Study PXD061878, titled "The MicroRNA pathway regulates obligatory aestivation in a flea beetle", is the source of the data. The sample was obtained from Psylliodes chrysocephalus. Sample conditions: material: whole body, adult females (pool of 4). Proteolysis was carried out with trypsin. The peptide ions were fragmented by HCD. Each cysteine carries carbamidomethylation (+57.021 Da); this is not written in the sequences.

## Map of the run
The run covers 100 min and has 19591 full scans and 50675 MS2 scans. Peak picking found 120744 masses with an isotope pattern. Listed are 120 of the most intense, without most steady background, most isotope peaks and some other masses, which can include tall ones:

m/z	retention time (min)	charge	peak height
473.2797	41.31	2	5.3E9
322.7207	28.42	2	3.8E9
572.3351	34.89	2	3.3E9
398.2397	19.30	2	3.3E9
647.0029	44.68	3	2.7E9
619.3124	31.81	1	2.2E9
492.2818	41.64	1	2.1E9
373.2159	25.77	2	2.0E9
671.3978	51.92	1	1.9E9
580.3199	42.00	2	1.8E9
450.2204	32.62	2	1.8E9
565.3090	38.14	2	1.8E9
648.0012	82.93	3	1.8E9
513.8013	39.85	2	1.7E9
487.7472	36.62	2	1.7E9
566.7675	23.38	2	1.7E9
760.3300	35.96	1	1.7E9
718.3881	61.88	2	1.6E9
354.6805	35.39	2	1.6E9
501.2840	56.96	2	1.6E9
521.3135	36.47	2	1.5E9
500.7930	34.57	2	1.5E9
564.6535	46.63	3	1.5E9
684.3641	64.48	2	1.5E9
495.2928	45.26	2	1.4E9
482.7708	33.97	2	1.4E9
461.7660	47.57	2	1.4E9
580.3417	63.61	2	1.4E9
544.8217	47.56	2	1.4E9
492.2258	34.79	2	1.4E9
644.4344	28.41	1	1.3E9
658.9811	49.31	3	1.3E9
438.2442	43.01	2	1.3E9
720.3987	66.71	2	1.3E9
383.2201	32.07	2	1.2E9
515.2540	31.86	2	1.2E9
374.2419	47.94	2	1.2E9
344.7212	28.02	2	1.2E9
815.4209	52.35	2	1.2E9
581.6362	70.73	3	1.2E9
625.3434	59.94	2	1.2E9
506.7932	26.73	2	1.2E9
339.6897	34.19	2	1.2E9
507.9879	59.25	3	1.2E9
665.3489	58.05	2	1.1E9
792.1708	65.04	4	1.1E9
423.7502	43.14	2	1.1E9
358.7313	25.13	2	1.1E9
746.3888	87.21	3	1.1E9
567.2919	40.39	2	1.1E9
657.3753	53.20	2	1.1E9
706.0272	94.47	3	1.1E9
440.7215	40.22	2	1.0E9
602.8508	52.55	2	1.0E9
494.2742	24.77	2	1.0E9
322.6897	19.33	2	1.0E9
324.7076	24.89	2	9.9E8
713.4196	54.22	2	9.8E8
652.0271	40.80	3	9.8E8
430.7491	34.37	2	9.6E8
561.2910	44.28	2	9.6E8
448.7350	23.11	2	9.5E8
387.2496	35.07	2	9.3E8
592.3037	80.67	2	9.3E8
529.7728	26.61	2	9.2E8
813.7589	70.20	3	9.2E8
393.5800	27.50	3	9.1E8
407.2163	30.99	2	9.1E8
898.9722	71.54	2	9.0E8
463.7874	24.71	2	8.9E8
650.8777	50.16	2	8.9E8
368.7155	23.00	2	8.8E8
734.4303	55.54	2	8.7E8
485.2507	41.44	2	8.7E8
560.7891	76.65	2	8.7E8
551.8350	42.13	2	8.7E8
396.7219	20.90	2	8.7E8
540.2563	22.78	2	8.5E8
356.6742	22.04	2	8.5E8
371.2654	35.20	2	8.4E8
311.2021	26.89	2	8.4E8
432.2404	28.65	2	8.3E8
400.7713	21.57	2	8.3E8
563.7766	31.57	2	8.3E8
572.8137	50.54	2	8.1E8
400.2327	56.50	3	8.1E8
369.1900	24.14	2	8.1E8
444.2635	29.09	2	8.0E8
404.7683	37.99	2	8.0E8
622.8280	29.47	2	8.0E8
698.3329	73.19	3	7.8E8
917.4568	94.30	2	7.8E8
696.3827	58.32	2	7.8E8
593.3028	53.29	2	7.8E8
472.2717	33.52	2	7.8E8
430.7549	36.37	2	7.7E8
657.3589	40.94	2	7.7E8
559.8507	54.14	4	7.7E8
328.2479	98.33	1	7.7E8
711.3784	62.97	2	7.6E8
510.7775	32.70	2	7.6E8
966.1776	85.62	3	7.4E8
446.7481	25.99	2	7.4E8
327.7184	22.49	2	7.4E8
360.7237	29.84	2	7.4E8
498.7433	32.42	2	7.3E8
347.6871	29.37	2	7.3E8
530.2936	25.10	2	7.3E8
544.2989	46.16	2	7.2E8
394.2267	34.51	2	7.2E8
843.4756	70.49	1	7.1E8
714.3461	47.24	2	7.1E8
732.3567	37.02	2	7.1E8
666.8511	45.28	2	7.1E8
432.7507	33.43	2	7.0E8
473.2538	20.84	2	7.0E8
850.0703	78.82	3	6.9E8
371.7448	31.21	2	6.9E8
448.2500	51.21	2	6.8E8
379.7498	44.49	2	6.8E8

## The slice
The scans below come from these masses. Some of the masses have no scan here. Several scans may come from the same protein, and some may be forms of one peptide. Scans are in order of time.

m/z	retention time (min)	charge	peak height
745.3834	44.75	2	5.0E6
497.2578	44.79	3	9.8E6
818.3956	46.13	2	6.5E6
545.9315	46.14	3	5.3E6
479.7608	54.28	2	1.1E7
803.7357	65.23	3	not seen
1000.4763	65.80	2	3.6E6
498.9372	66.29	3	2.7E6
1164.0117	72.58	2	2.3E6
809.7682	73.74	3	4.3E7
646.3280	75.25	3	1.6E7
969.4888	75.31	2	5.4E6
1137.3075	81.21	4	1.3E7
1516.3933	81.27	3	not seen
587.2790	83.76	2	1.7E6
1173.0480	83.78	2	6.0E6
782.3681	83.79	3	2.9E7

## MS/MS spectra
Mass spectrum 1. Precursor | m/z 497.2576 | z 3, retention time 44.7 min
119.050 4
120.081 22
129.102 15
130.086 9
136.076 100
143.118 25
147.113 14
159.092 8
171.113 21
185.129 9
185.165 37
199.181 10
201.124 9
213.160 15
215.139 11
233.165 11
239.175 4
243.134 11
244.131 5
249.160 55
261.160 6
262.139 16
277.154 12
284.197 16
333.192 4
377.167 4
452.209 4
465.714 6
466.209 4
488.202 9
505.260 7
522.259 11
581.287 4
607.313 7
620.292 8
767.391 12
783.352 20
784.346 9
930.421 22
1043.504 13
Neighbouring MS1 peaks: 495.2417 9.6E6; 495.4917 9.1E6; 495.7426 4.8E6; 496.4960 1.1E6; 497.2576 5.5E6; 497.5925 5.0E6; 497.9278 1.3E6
Fragment annotation: immonium F = 120.081 | y1-H2O = 129.102 | y1-NH3 = 130.086 | immonium Y = 136.076 | internal AV-CO = 143.118 | y1 = 147.113 | internal AV = 171.113 | internal LA = 185.129 | internal VL-CO = 185.165 | internal VL = 213.160 | internal LF-CO = 233.165 | y2-H2O = 244.131 | a2 = 249.160 | internal LF = 261.160 | y2 = 262.139 | b2 = 277.154 | internal LAV = 284.197 | y3 = 377.167 | y7++ = 465.714 | y4 = 505.260 | y8++ = 522.259 | y10++ = 607.313 | y5 = 620.292 | y6 = 783.352 | y7 = 930.421 | y8 = 1043.504
Candidate: YLAVLFYDKDDK
P(correct): 99%
Other contenders: none found
From: Thioredoxin domain-containing protein (PSYICH_LOCUS13822, A0A9P0DBS1)

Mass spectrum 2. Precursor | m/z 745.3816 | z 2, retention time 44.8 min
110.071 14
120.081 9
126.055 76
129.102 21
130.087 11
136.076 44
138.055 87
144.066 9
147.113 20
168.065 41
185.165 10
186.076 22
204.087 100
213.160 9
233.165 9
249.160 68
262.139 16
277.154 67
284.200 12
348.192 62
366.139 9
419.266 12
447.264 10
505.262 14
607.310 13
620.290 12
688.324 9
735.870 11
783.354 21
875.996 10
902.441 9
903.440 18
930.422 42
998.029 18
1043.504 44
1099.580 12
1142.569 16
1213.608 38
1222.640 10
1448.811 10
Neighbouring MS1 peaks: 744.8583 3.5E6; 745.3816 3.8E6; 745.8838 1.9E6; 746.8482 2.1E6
The same neutral mass as scan 1, in a different charge state and at about the same time. Recurring here: that scan's y1, y2, y4, y5, y6, y7, y8 and y10++.
Fragment annotation: immonium F = 120.081 | y1-H2O = 129.102 | y1-NH3 = 130.087 | immonium Y = 136.076 | y1 = 147.113 | internal VL-CO = 185.165 | internal VL = 213.160 | a2 = 249.160 | y2 = 262.139 | b2 = 277.154 | b3 = 348.192 | a4 = 419.266 | b4 = 447.264 | y4 = 505.262 | y10++ = 607.310 | y5 = 620.290 | y6 = 783.354 | y7 = 930.422 | y8 = 1043.504 | y9 = 1142.569 | y10 = 1213.608
Candidate: YLAVLFYDKDDK
P(correct): 99%
Other contenders: none found
From: Thioredoxin domain-containing protein (PSYICH_LOCUS13822, A0A9P0DBS1)

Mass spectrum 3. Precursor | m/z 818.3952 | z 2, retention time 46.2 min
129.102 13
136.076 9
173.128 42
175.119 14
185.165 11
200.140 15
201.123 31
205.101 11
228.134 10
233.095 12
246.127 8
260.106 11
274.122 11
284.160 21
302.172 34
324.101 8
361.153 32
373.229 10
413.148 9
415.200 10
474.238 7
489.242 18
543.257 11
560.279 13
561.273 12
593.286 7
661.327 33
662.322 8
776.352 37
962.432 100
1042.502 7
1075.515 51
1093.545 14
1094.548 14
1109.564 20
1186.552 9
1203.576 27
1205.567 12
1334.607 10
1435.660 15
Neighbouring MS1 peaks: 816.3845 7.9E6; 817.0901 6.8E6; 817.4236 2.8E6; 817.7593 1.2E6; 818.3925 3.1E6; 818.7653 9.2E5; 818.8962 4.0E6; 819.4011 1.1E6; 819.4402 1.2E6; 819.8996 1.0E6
Fragment annotation: a2 = 173.128 | y1 = 175.119 | b2 = 201.123 | internal TM-CO = 205.101 | internal TM = 233.095 | internal MQ = 260.106 | b3-H2O = 284.160 | b3 = 302.172 | internal TMQ = 361.153 | b4-H2O = 415.200 | internal TMQI = 474.238 | y4 = 489.242 | b5-H2O = 543.257 | y5 = 560.279 | b5 = 561.273 | y10-H2O++ = 593.286 | y6 = 661.327 | y7 = 776.352 | y8 = 962.432 | y9 = 1075.515 | b11-H2O = 1186.552 | y10 = 1203.576 | y11 = 1334.607 | y12 = 1435.660
Candidate: TVTMQIWDTAGQER
P(correct): 99%
Other contenders: none found
From: Uncharacterized protein (PSYICH_LOCUS9117, A0A9P0CX21)

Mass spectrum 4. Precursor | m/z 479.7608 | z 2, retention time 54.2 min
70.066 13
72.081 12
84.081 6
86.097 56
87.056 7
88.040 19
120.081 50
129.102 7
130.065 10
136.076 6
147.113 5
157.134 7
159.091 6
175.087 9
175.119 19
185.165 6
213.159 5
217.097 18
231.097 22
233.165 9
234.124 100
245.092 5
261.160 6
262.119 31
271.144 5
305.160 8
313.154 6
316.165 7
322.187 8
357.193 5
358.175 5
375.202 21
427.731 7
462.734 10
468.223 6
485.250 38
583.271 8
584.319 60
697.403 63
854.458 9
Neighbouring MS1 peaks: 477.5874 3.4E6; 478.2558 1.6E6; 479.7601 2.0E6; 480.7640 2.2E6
Fragment annotation: immonium V = 72.081 | immonium L/I = 86.097 | a1 = 87.056 | immonium F = 120.081 | immonium Y = 136.076 | y1 = 175.119 | internal LV-CO = 185.165 | internal LV = 213.159 | internal FL-CO = 233.165 | a2 = 234.124 | b2-NH3 = 245.092 | internal FL = 261.160 | b2 = 262.119 | y2-NH3 = 305.160 | y2 = 322.187 | b3-H2O = 357.193 | b3-NH3 = 358.175 | b3 = 375.202 | y3-NH3 = 468.223 | y3 = 485.250 | y4 = 584.319 | y5 = 697.403
Candidate: NFLVYFR
P(correct): 99%
Other contenders: none found
From: Eukaryotic translation initiation factor 3 subunit L (PSYICH_LOCUS8892, A0A9P0CTX8)

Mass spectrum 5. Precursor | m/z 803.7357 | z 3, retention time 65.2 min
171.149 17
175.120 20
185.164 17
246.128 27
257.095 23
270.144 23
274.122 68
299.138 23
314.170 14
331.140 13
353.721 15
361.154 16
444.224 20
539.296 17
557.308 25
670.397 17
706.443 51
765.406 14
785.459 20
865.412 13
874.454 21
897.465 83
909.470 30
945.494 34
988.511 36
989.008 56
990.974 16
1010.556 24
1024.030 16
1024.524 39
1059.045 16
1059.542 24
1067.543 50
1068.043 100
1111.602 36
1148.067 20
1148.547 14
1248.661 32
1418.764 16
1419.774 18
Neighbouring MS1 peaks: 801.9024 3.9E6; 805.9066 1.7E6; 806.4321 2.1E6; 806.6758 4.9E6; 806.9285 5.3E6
Fragment annotation: y1 = 175.120 | a2 = 246.128 | b2 = 274.122 | b3 = 361.154 | y13-NH3++ = 765.406 | y7 = 897.465 | y16++ = 909.470 | y18++ = 988.511 | y18++ iso1 = 989.008 | y8 = 1010.556 | y19++ = 1024.030 | y19++ iso1 = 1024.524 | y20++ = 1067.543 | y20++ iso1 = 1068.043 | y9 = 1111.602 | y10 = 1248.661 | y12 = 1418.764 | y12 iso1 = 1419.774
Candidate: ICSASAAAEQGLHTLPALMYFR at M+2
P(correct): 90%
Other contenders: none found
From: Thioredoxin domain-containing protein (PSYICH_LOCUS13822, A0A9P0DBS1)

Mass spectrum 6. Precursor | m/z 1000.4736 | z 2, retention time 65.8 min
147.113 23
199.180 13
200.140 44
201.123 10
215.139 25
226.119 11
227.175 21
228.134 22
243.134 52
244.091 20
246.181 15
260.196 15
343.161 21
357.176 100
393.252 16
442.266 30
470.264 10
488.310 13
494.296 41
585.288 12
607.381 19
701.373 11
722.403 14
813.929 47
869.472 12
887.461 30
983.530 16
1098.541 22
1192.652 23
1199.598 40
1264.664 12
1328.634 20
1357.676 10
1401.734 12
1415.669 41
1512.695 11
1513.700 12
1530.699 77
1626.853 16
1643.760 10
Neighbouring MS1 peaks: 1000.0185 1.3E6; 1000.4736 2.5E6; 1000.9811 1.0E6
Fragment annotation: y1 = 147.113 | internal NI-CO = 200.140 | a2 = 215.139 | internal NI = 228.134 | b2 = 243.134 | internal EN = 244.091 | y2 = 246.181 | internal NID = 343.161 | b3 = 357.176 | y3 = 393.252 | a4 = 442.266 | b4 = 470.264 | y4 = 494.296 | b5 = 585.288 | y5 = 607.381 | y6 = 722.403 | y7 = 869.472 | y8 = 983.530 | y9 = 1098.541 | y10 = 1199.598 | y11 = 1328.634 | y12 = 1415.669 | y13-H2O = 1512.695 | y13-H2O iso1 = 1513.700 | y13 = 1530.699 | y14 = 1643.760
Candidate: LENIDSETDNFDITFVK
P(correct): 90%
Other contenders: none found
From: Thioredoxin domain-containing protein (PSYICH_LOCUS13822, A0A9P0DBS1)

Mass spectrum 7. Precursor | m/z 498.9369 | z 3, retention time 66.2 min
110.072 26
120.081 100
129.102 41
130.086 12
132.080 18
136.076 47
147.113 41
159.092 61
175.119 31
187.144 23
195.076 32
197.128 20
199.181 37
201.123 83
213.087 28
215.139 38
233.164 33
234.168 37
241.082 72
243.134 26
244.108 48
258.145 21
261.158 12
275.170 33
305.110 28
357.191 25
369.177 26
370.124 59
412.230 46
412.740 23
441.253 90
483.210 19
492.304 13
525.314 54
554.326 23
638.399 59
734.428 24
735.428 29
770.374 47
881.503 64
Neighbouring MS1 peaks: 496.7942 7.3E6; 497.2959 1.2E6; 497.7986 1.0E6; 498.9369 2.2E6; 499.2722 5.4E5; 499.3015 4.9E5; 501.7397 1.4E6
Fragment annotation: immonium H = 110.072 | y1-H2O = 129.102 | y1-NH3 = 130.086 | y1 = 147.113 | immonium W = 159.092 | internal EL-CO = 215.139 | b2-H2O = 241.082 | internal EL = 243.134 | internal GW = 244.108 | y2-NH3 = 258.145 | y2 = 275.170 | internal LGW = 357.191 | b3-H2O = 370.124 | y3 = 412.230 | y6++ = 412.740 | y7++ = 441.253 | b4-H2O = 483.210 | y4 = 525.314 | y5 = 638.399 | y7 = 881.503
Candidate: EEELLGWLLHQK
P(correct): 99%
Other contenders: none found
From: Thioredoxin domain-containing protein (PSYICH_LOCUS13822, A0A9P0DBS1)

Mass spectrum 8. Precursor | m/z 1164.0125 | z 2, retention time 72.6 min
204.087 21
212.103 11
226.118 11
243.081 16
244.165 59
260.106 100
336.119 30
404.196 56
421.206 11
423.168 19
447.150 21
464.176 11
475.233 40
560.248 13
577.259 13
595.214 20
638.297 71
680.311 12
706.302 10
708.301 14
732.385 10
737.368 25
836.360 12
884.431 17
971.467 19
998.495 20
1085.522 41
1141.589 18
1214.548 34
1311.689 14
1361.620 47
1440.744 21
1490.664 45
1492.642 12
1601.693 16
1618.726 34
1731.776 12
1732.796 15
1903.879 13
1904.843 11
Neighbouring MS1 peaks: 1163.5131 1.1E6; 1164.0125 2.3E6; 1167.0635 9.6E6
Fragment annotation: b2-NH3 = 243.081 | y2 = 244.165 | b2 = 260.106 | internal YGD = 336.119 | y3 = 404.196 | b3 = 423.168 | internal QYGD = 464.176 | y4 = 475.233 | b5 = 595.214 | y5 = 638.297 | a6 = 680.311 | b6 = 708.301 | y6 = 737.368 | b7 = 836.360 | y7 = 884.431 | y8 = 971.467 | y10 = 1214.548 | y11 = 1361.620 | y12 = 1490.664 | y13-NH3 = 1601.693 | y13 = 1618.726
Candidate: MQYGDLQEFENSFVYACPK at M+1
P(correct): 99%
Other contenders: none found
From: Eukaryotic translation initiation factor 3 subunit L (PSYICH_LOCUS8892, A0A9P0CTX8)

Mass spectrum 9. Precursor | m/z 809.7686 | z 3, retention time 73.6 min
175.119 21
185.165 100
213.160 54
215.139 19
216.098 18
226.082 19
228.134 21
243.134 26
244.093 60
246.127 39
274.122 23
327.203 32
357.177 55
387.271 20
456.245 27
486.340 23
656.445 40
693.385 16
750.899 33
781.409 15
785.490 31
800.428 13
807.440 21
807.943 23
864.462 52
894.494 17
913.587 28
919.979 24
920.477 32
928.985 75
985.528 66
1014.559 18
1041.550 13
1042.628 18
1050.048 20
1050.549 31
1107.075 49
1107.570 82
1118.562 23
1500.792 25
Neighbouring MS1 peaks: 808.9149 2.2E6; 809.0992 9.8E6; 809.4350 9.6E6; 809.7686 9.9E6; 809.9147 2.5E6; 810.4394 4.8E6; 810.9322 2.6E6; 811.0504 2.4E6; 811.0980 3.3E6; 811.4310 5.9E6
Fragment annotation: y1 = 175.119 | a2 = 185.165 | b2 = 213.160 | internal EL-CO = 215.139 | internal NE-CO = 216.098 | internal NE-H2O = 226.082 | internal LN = 228.134 | internal EL = 243.134 | internal NE = 244.093 | b3 = 327.203 | internal LNE = 357.177 | y3 = 387.271 | b4 = 456.245 | y4 = 486.340 | y6 = 656.445 | y12++ = 693.385 | y13++ = 750.899 | y7 = 785.490 | y14++ = 807.440 | y14++ iso1 = 807.943 | y15++ = 864.462 | y8 = 913.587 | y16-H2O++ = 919.979 | y16-NH3++ = 920.477 | y16++ = 928.985 | y17++ = 985.528 | y9 = 1042.628 | y18++ = 1050.048 | y18++ iso1 = 1050.549 | y19++ = 1107.075 | y19++ iso1 = 1107.570 | y13 = 1500.792
Candidate: VLNELENIDDDLEKEGIVIVR at M+2
P(correct): 99%
Other contenders: none found
From: Thioredoxin domain-containing protein (PSYICH_LOCUS13822, A0A9P0DBS1)

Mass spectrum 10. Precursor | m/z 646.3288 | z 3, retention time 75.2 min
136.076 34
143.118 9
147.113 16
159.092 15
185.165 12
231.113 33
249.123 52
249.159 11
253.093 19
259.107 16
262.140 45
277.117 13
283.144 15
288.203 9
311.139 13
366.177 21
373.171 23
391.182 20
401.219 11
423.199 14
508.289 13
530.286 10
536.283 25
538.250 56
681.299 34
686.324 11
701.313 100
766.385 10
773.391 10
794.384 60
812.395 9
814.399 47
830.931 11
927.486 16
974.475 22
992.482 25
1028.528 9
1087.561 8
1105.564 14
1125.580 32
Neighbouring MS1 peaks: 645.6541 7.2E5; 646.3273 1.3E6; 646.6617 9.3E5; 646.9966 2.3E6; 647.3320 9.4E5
Fragment annotation: immonium Y = 136.076 | y1 = 147.113 | a2 = 249.123 | internal DH = 253.093 | b2-H2O = 259.107 | y2 = 262.140 | b2 = 277.117 | internal YF-CO = 283.144 | internal YF = 311.139 | internal IDH = 366.177 | y3-H2O = 373.171 | y3 = 391.182 | internal GIDH = 423.199 | y4 = 538.250 | b6-H2O = 681.299 | y5 = 701.313 | b7-H2O = 794.384 | b7 = 812.395 | y6 = 814.399 | y14++ = 830.931 | y7 = 927.486 | b9-H2O = 992.482 | y8 = 1028.528 | b10-H2O = 1105.564 | y9 = 1125.580
Candidate: EFGIDHLPTLIYFEDK
P(correct): 99%
Other contenders: none found
From: Thioredoxin domain-containing protein (PSYICH_LOCUS13822, A0A9P0DBS1)

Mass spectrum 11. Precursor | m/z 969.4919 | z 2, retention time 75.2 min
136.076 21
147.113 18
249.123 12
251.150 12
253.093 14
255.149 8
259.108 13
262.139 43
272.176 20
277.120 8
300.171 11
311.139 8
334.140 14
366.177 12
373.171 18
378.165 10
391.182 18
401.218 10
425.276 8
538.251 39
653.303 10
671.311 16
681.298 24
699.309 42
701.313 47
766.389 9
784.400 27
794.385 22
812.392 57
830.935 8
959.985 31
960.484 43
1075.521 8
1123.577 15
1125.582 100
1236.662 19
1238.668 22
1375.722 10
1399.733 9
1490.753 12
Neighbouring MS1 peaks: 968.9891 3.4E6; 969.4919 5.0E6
Fragment annotation: immonium Y = 136.076 | y1 = 147.113 | a2 = 249.123 | internal HL = 251.150 | internal DH = 253.093 | b2-H2O = 259.108 | y2 = 262.139 | b2 = 277.120 | internal YF = 311.139 | b3 = 334.140 | internal IDH = 366.177 | y3-H2O = 373.171 | y3 = 391.182 | internal LPTL = 425.276 | y4 = 538.251 | a6 = 671.311 | b6-H2O = 681.298 | b6 = 699.309 | y5 = 701.313 | a7 = 784.400 | b7-H2O = 794.385 | b7 = 812.392 | y14++ = 830.935 | parent-H2O++ = 959.985 | parent-NH3++ = 960.484 | b10 = 1123.577 | y9 = 1125.582 | b11 = 1236.662 | y10 = 1238.668 | y11 = 1375.722 | b12 = 1399.733 | y12 = 1490.753
Candidate: EFGIDHLPTLIYFEDK at M+1
P(correct): 99%
Other contenders: none found
From: Thioredoxin domain-containing protein (PSYICH_LOCUS13822, A0A9P0DBS1)

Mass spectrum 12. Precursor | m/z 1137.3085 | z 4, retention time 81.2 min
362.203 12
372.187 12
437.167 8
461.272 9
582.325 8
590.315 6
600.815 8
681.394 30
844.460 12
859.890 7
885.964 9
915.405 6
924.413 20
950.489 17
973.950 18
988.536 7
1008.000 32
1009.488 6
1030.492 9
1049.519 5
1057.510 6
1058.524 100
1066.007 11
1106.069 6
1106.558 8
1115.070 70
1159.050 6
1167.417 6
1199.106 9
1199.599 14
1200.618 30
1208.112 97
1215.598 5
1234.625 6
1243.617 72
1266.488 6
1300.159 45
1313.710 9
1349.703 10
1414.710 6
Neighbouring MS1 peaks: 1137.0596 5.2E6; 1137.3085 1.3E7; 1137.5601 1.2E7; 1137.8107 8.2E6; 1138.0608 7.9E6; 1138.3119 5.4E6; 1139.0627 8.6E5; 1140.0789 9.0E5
Fragment annotation: y3 = 362.203 | b3 = 372.187 | internal YTGD = 437.167 | y4 = 461.272 | b5 = 582.325 | y5 = 590.315 | y10++ = 600.815 | b6 = 681.394 | b7 = 844.460 | b15++ = 859.890 | y15++ = 885.964 | b16-H2O++ = 915.405 | b16++ = 924.413 | y16++ = 950.489 | b17++ = 973.950 | y8 = 988.536 | y17++ = 1008.000 | b18++ = 1030.492 | y18-H2O++ = 1049.519 | b19-NH3++ = 1057.510 | y18++ = 1058.524 | b19++ = 1066.007 | y19-H2O++ = 1106.069 | y19-NH3++ = 1106.558 | y19++ = 1115.070 | b20++ = 1159.050 | y20-H2O++ = 1199.106 | y20-NH3++ = 1199.599 | y10 = 1200.618 | y20++ = 1208.112 | b21++ = 1215.598 | y21-H2O++ = 1234.625 | y21++ = 1243.617 | y22++ = 1300.159 | y11 = 1313.710 | y23++ = 1349.703
Candidate: NKEPLVYTGDIEDEDEVLAWLTDENTLEIPDRIEEVNTK at M+1
P(correct): 99%
Other contenders: none found
From: Thioredoxin domain-containing protein (PSYICH_LOCUS13822, A0A9P0DBS1)

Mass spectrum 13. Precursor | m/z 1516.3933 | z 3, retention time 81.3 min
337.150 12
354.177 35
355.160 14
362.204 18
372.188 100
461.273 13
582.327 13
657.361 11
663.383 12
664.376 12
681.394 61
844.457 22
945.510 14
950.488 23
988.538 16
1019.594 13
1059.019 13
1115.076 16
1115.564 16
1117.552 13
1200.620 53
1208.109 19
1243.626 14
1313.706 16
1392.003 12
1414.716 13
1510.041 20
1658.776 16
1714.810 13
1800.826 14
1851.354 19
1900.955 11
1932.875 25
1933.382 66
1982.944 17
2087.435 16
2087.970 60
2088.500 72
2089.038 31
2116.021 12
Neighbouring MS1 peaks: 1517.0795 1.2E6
Fragment annotation: b3-H2O = 354.177 | b3-NH3 = 355.160 | y3 = 362.204 | b3 = 372.188 | y4 = 461.273 | b5 = 582.327 | y11++ = 657.361 | b6-H2O = 663.383 | b6 = 681.394 | b7 = 844.457 | b8 = 945.510 | y8 = 988.538 | y18++ = 1059.019 | y19++ = 1115.564 | b10 = 1117.552 | y10 = 1200.620 | y11 = 1313.706 | y24++ = 1414.716 | y28++ = 1658.776 | y16 = 1900.955 | y34++ = 1982.944
Candidate: NKEPLVYTGDIEDEDEVLAWLTDEN(+0.98)TLEIPDRIEEVNTK at M+1
P(correct): 85%
Other contenders: none found
From: Thioredoxin domain-containing protein (PSYICH_LOCUS13822, A0A9P0DBS1)

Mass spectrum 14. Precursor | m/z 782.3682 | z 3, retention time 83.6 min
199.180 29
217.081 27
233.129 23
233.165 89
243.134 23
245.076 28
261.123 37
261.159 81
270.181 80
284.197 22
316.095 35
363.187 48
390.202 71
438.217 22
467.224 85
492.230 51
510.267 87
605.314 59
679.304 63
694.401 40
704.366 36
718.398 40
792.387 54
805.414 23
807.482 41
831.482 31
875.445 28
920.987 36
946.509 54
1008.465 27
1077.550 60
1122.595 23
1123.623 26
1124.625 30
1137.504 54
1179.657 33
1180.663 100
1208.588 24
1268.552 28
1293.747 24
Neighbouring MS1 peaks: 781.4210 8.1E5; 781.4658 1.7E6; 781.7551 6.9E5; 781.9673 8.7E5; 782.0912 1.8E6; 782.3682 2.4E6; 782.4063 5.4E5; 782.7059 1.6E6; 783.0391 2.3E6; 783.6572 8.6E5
Fragment annotation: y3 = 363.187 | b8-H2O++ = 438.217 | b4 = 467.224 | y4 = 492.230 | y5 = 605.314 | b6 = 679.304 | y6 = 718.398 | b7 = 792.387 | y7 = 831.482 | y8 = 946.509 | b9 = 1008.465 | y9 = 1077.550 | b10 = 1137.504 | y10 = 1208.588 | b11 = 1268.552
Candidate: HSEIPDITDEMMDLLIESEK
P(correct): 99%
Other contenders: none found
From: Thioredoxin domain-containing protein (PSYICH_LOCUS13822, A0A9P0DBS1)

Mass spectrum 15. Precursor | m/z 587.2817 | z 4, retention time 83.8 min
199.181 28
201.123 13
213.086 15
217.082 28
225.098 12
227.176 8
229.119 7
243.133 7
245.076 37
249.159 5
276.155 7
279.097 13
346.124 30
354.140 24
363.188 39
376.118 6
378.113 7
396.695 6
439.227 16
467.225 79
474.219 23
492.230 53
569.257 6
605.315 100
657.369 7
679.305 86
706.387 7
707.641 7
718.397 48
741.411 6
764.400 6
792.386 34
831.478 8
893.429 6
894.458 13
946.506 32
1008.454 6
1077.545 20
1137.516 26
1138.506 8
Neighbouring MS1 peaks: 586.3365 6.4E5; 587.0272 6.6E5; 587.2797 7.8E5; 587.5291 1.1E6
Fragment annotation: internal LL-CO = 199.181 | internal DI-CO = 201.123 | internal PD = 213.086 | internal SE = 217.082 | b2 = 225.098 | internal LL = 227.176 | internal DI = 229.119 | internal EI = 243.133 | internal DE = 245.076 | y2 = 276.155 | internal TDE = 346.124 | b3 = 354.140 | y3 = 363.188 | internal DEM = 376.118 | internal MMD = 378.113 | b7++ = 396.695 | a4 = 439.227 | b4 = 467.225 | y4-H2O = 474.219 | y4 = 492.230 | b10++ = 569.257 | y5 = 605.315 | b6 = 679.305 | y6 = 718.397 | b7 = 792.386 | y7 = 831.478 | b8 = 893.429 | y8 = 946.506 | b9 = 1008.454 | y9 = 1077.545 | b10 = 1137.516
Candidate: HSEIPDITDEMMDLLIESEK at M+1
P(correct): 99%
Other contenders: none found
From: Thioredoxin domain-containing protein (PSYICH_LOCUS13822, A0A9P0DBS1)

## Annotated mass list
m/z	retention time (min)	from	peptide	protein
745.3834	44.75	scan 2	YLAVLFYDKDDK	Thioredoxin domain-containing protein (A0A9P0DBS1)
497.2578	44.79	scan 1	YLAVLFYDKDDK	Thioredoxin domain-containing protein (A0A9P0DBS1)
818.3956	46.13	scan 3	TVTMQIWDTAGQER	Uncharacterized protein (A0A9P0CX21)
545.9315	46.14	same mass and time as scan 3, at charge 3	TVTMQIWDTAGQER	Uncharacterized protein (A0A9P0CX21)
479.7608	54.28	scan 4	NFLVYFR	Eukaryotic translation initiation factor 3 subunit L (A0A9P0CTX8)
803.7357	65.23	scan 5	ICSASAAAEQGLHTLPALMYFR at M+2	Thioredoxin domain-containing protein (A0A9P0DBS1)
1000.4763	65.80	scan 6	LENIDSETDNFDITFVK	Thioredoxin domain-containing protein (A0A9P0DBS1)
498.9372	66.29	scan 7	EEELLGWLLHQK	Thioredoxin domain-containing protein (A0A9P0DBS1)
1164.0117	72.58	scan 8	MQYGDLQEFENSFVYACPK at M+1	Eukaryotic translation initiation factor 3 subunit L (A0A9P0CTX8)
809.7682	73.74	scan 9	VLNELENIDDDLEKEGIVIVR at M+2	Thioredoxin domain-containing protein (A0A9P0DBS1)
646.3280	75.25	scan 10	EFGIDHLPTLIYFEDK	Thioredoxin domain-containing protein (A0A9P0DBS1)
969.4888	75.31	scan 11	EFGIDHLPTLIYFEDK at M+1	Thioredoxin domain-containing protein (A0A9P0DBS1)
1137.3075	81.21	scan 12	NKEPLVYTGDIEDEDEVLAWLTDENTLEIPDRIEEVNTK at M+1	Thioredoxin domain-containing protein (A0A9P0DBS1)
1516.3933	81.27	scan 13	NKEPLVYTGDIEDEDEVLAWLTDEN(+0.98)TLEIPDRIEEVNTK at M+1	Thioredoxin domain-containing protein (A0A9P0DBS1)
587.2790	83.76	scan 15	HSEIPDITDEMMDLLIESEK at M+1	Thioredoxin domain-containing protein (A0A9P0DBS1)
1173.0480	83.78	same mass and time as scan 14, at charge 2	HSEIPDITDEMMDLLIESEK	Thioredoxin domain-containing protein (A0A9P0DBS1)
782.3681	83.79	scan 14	HSEIPDITDEMMDLLIESEK	Thioredoxin domain-containing protein (A0A9P0DBS1)

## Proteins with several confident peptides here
- Scans 1, 2, 5, 6, 7, 9, 10, 11, 12, 13, 14 and 15: 8 peptides of Thioredoxin domain-containing protein (PSYICH_LOCUS13822, A0A9P0DBS1). These scans cover residues 555-566, 568-599, 604-624, 633-648, 754-792, 1482-1503 and 1573-1589 of its 1681 residues.
- Scans 4 and 8: 2 peptides of Eukaryotic translation initiation factor 3 subunit L (PSYICH_LOCUS8892, A0A9P0CTX8). These scans cover residues 45-51 and 375-393 of its 550 residues.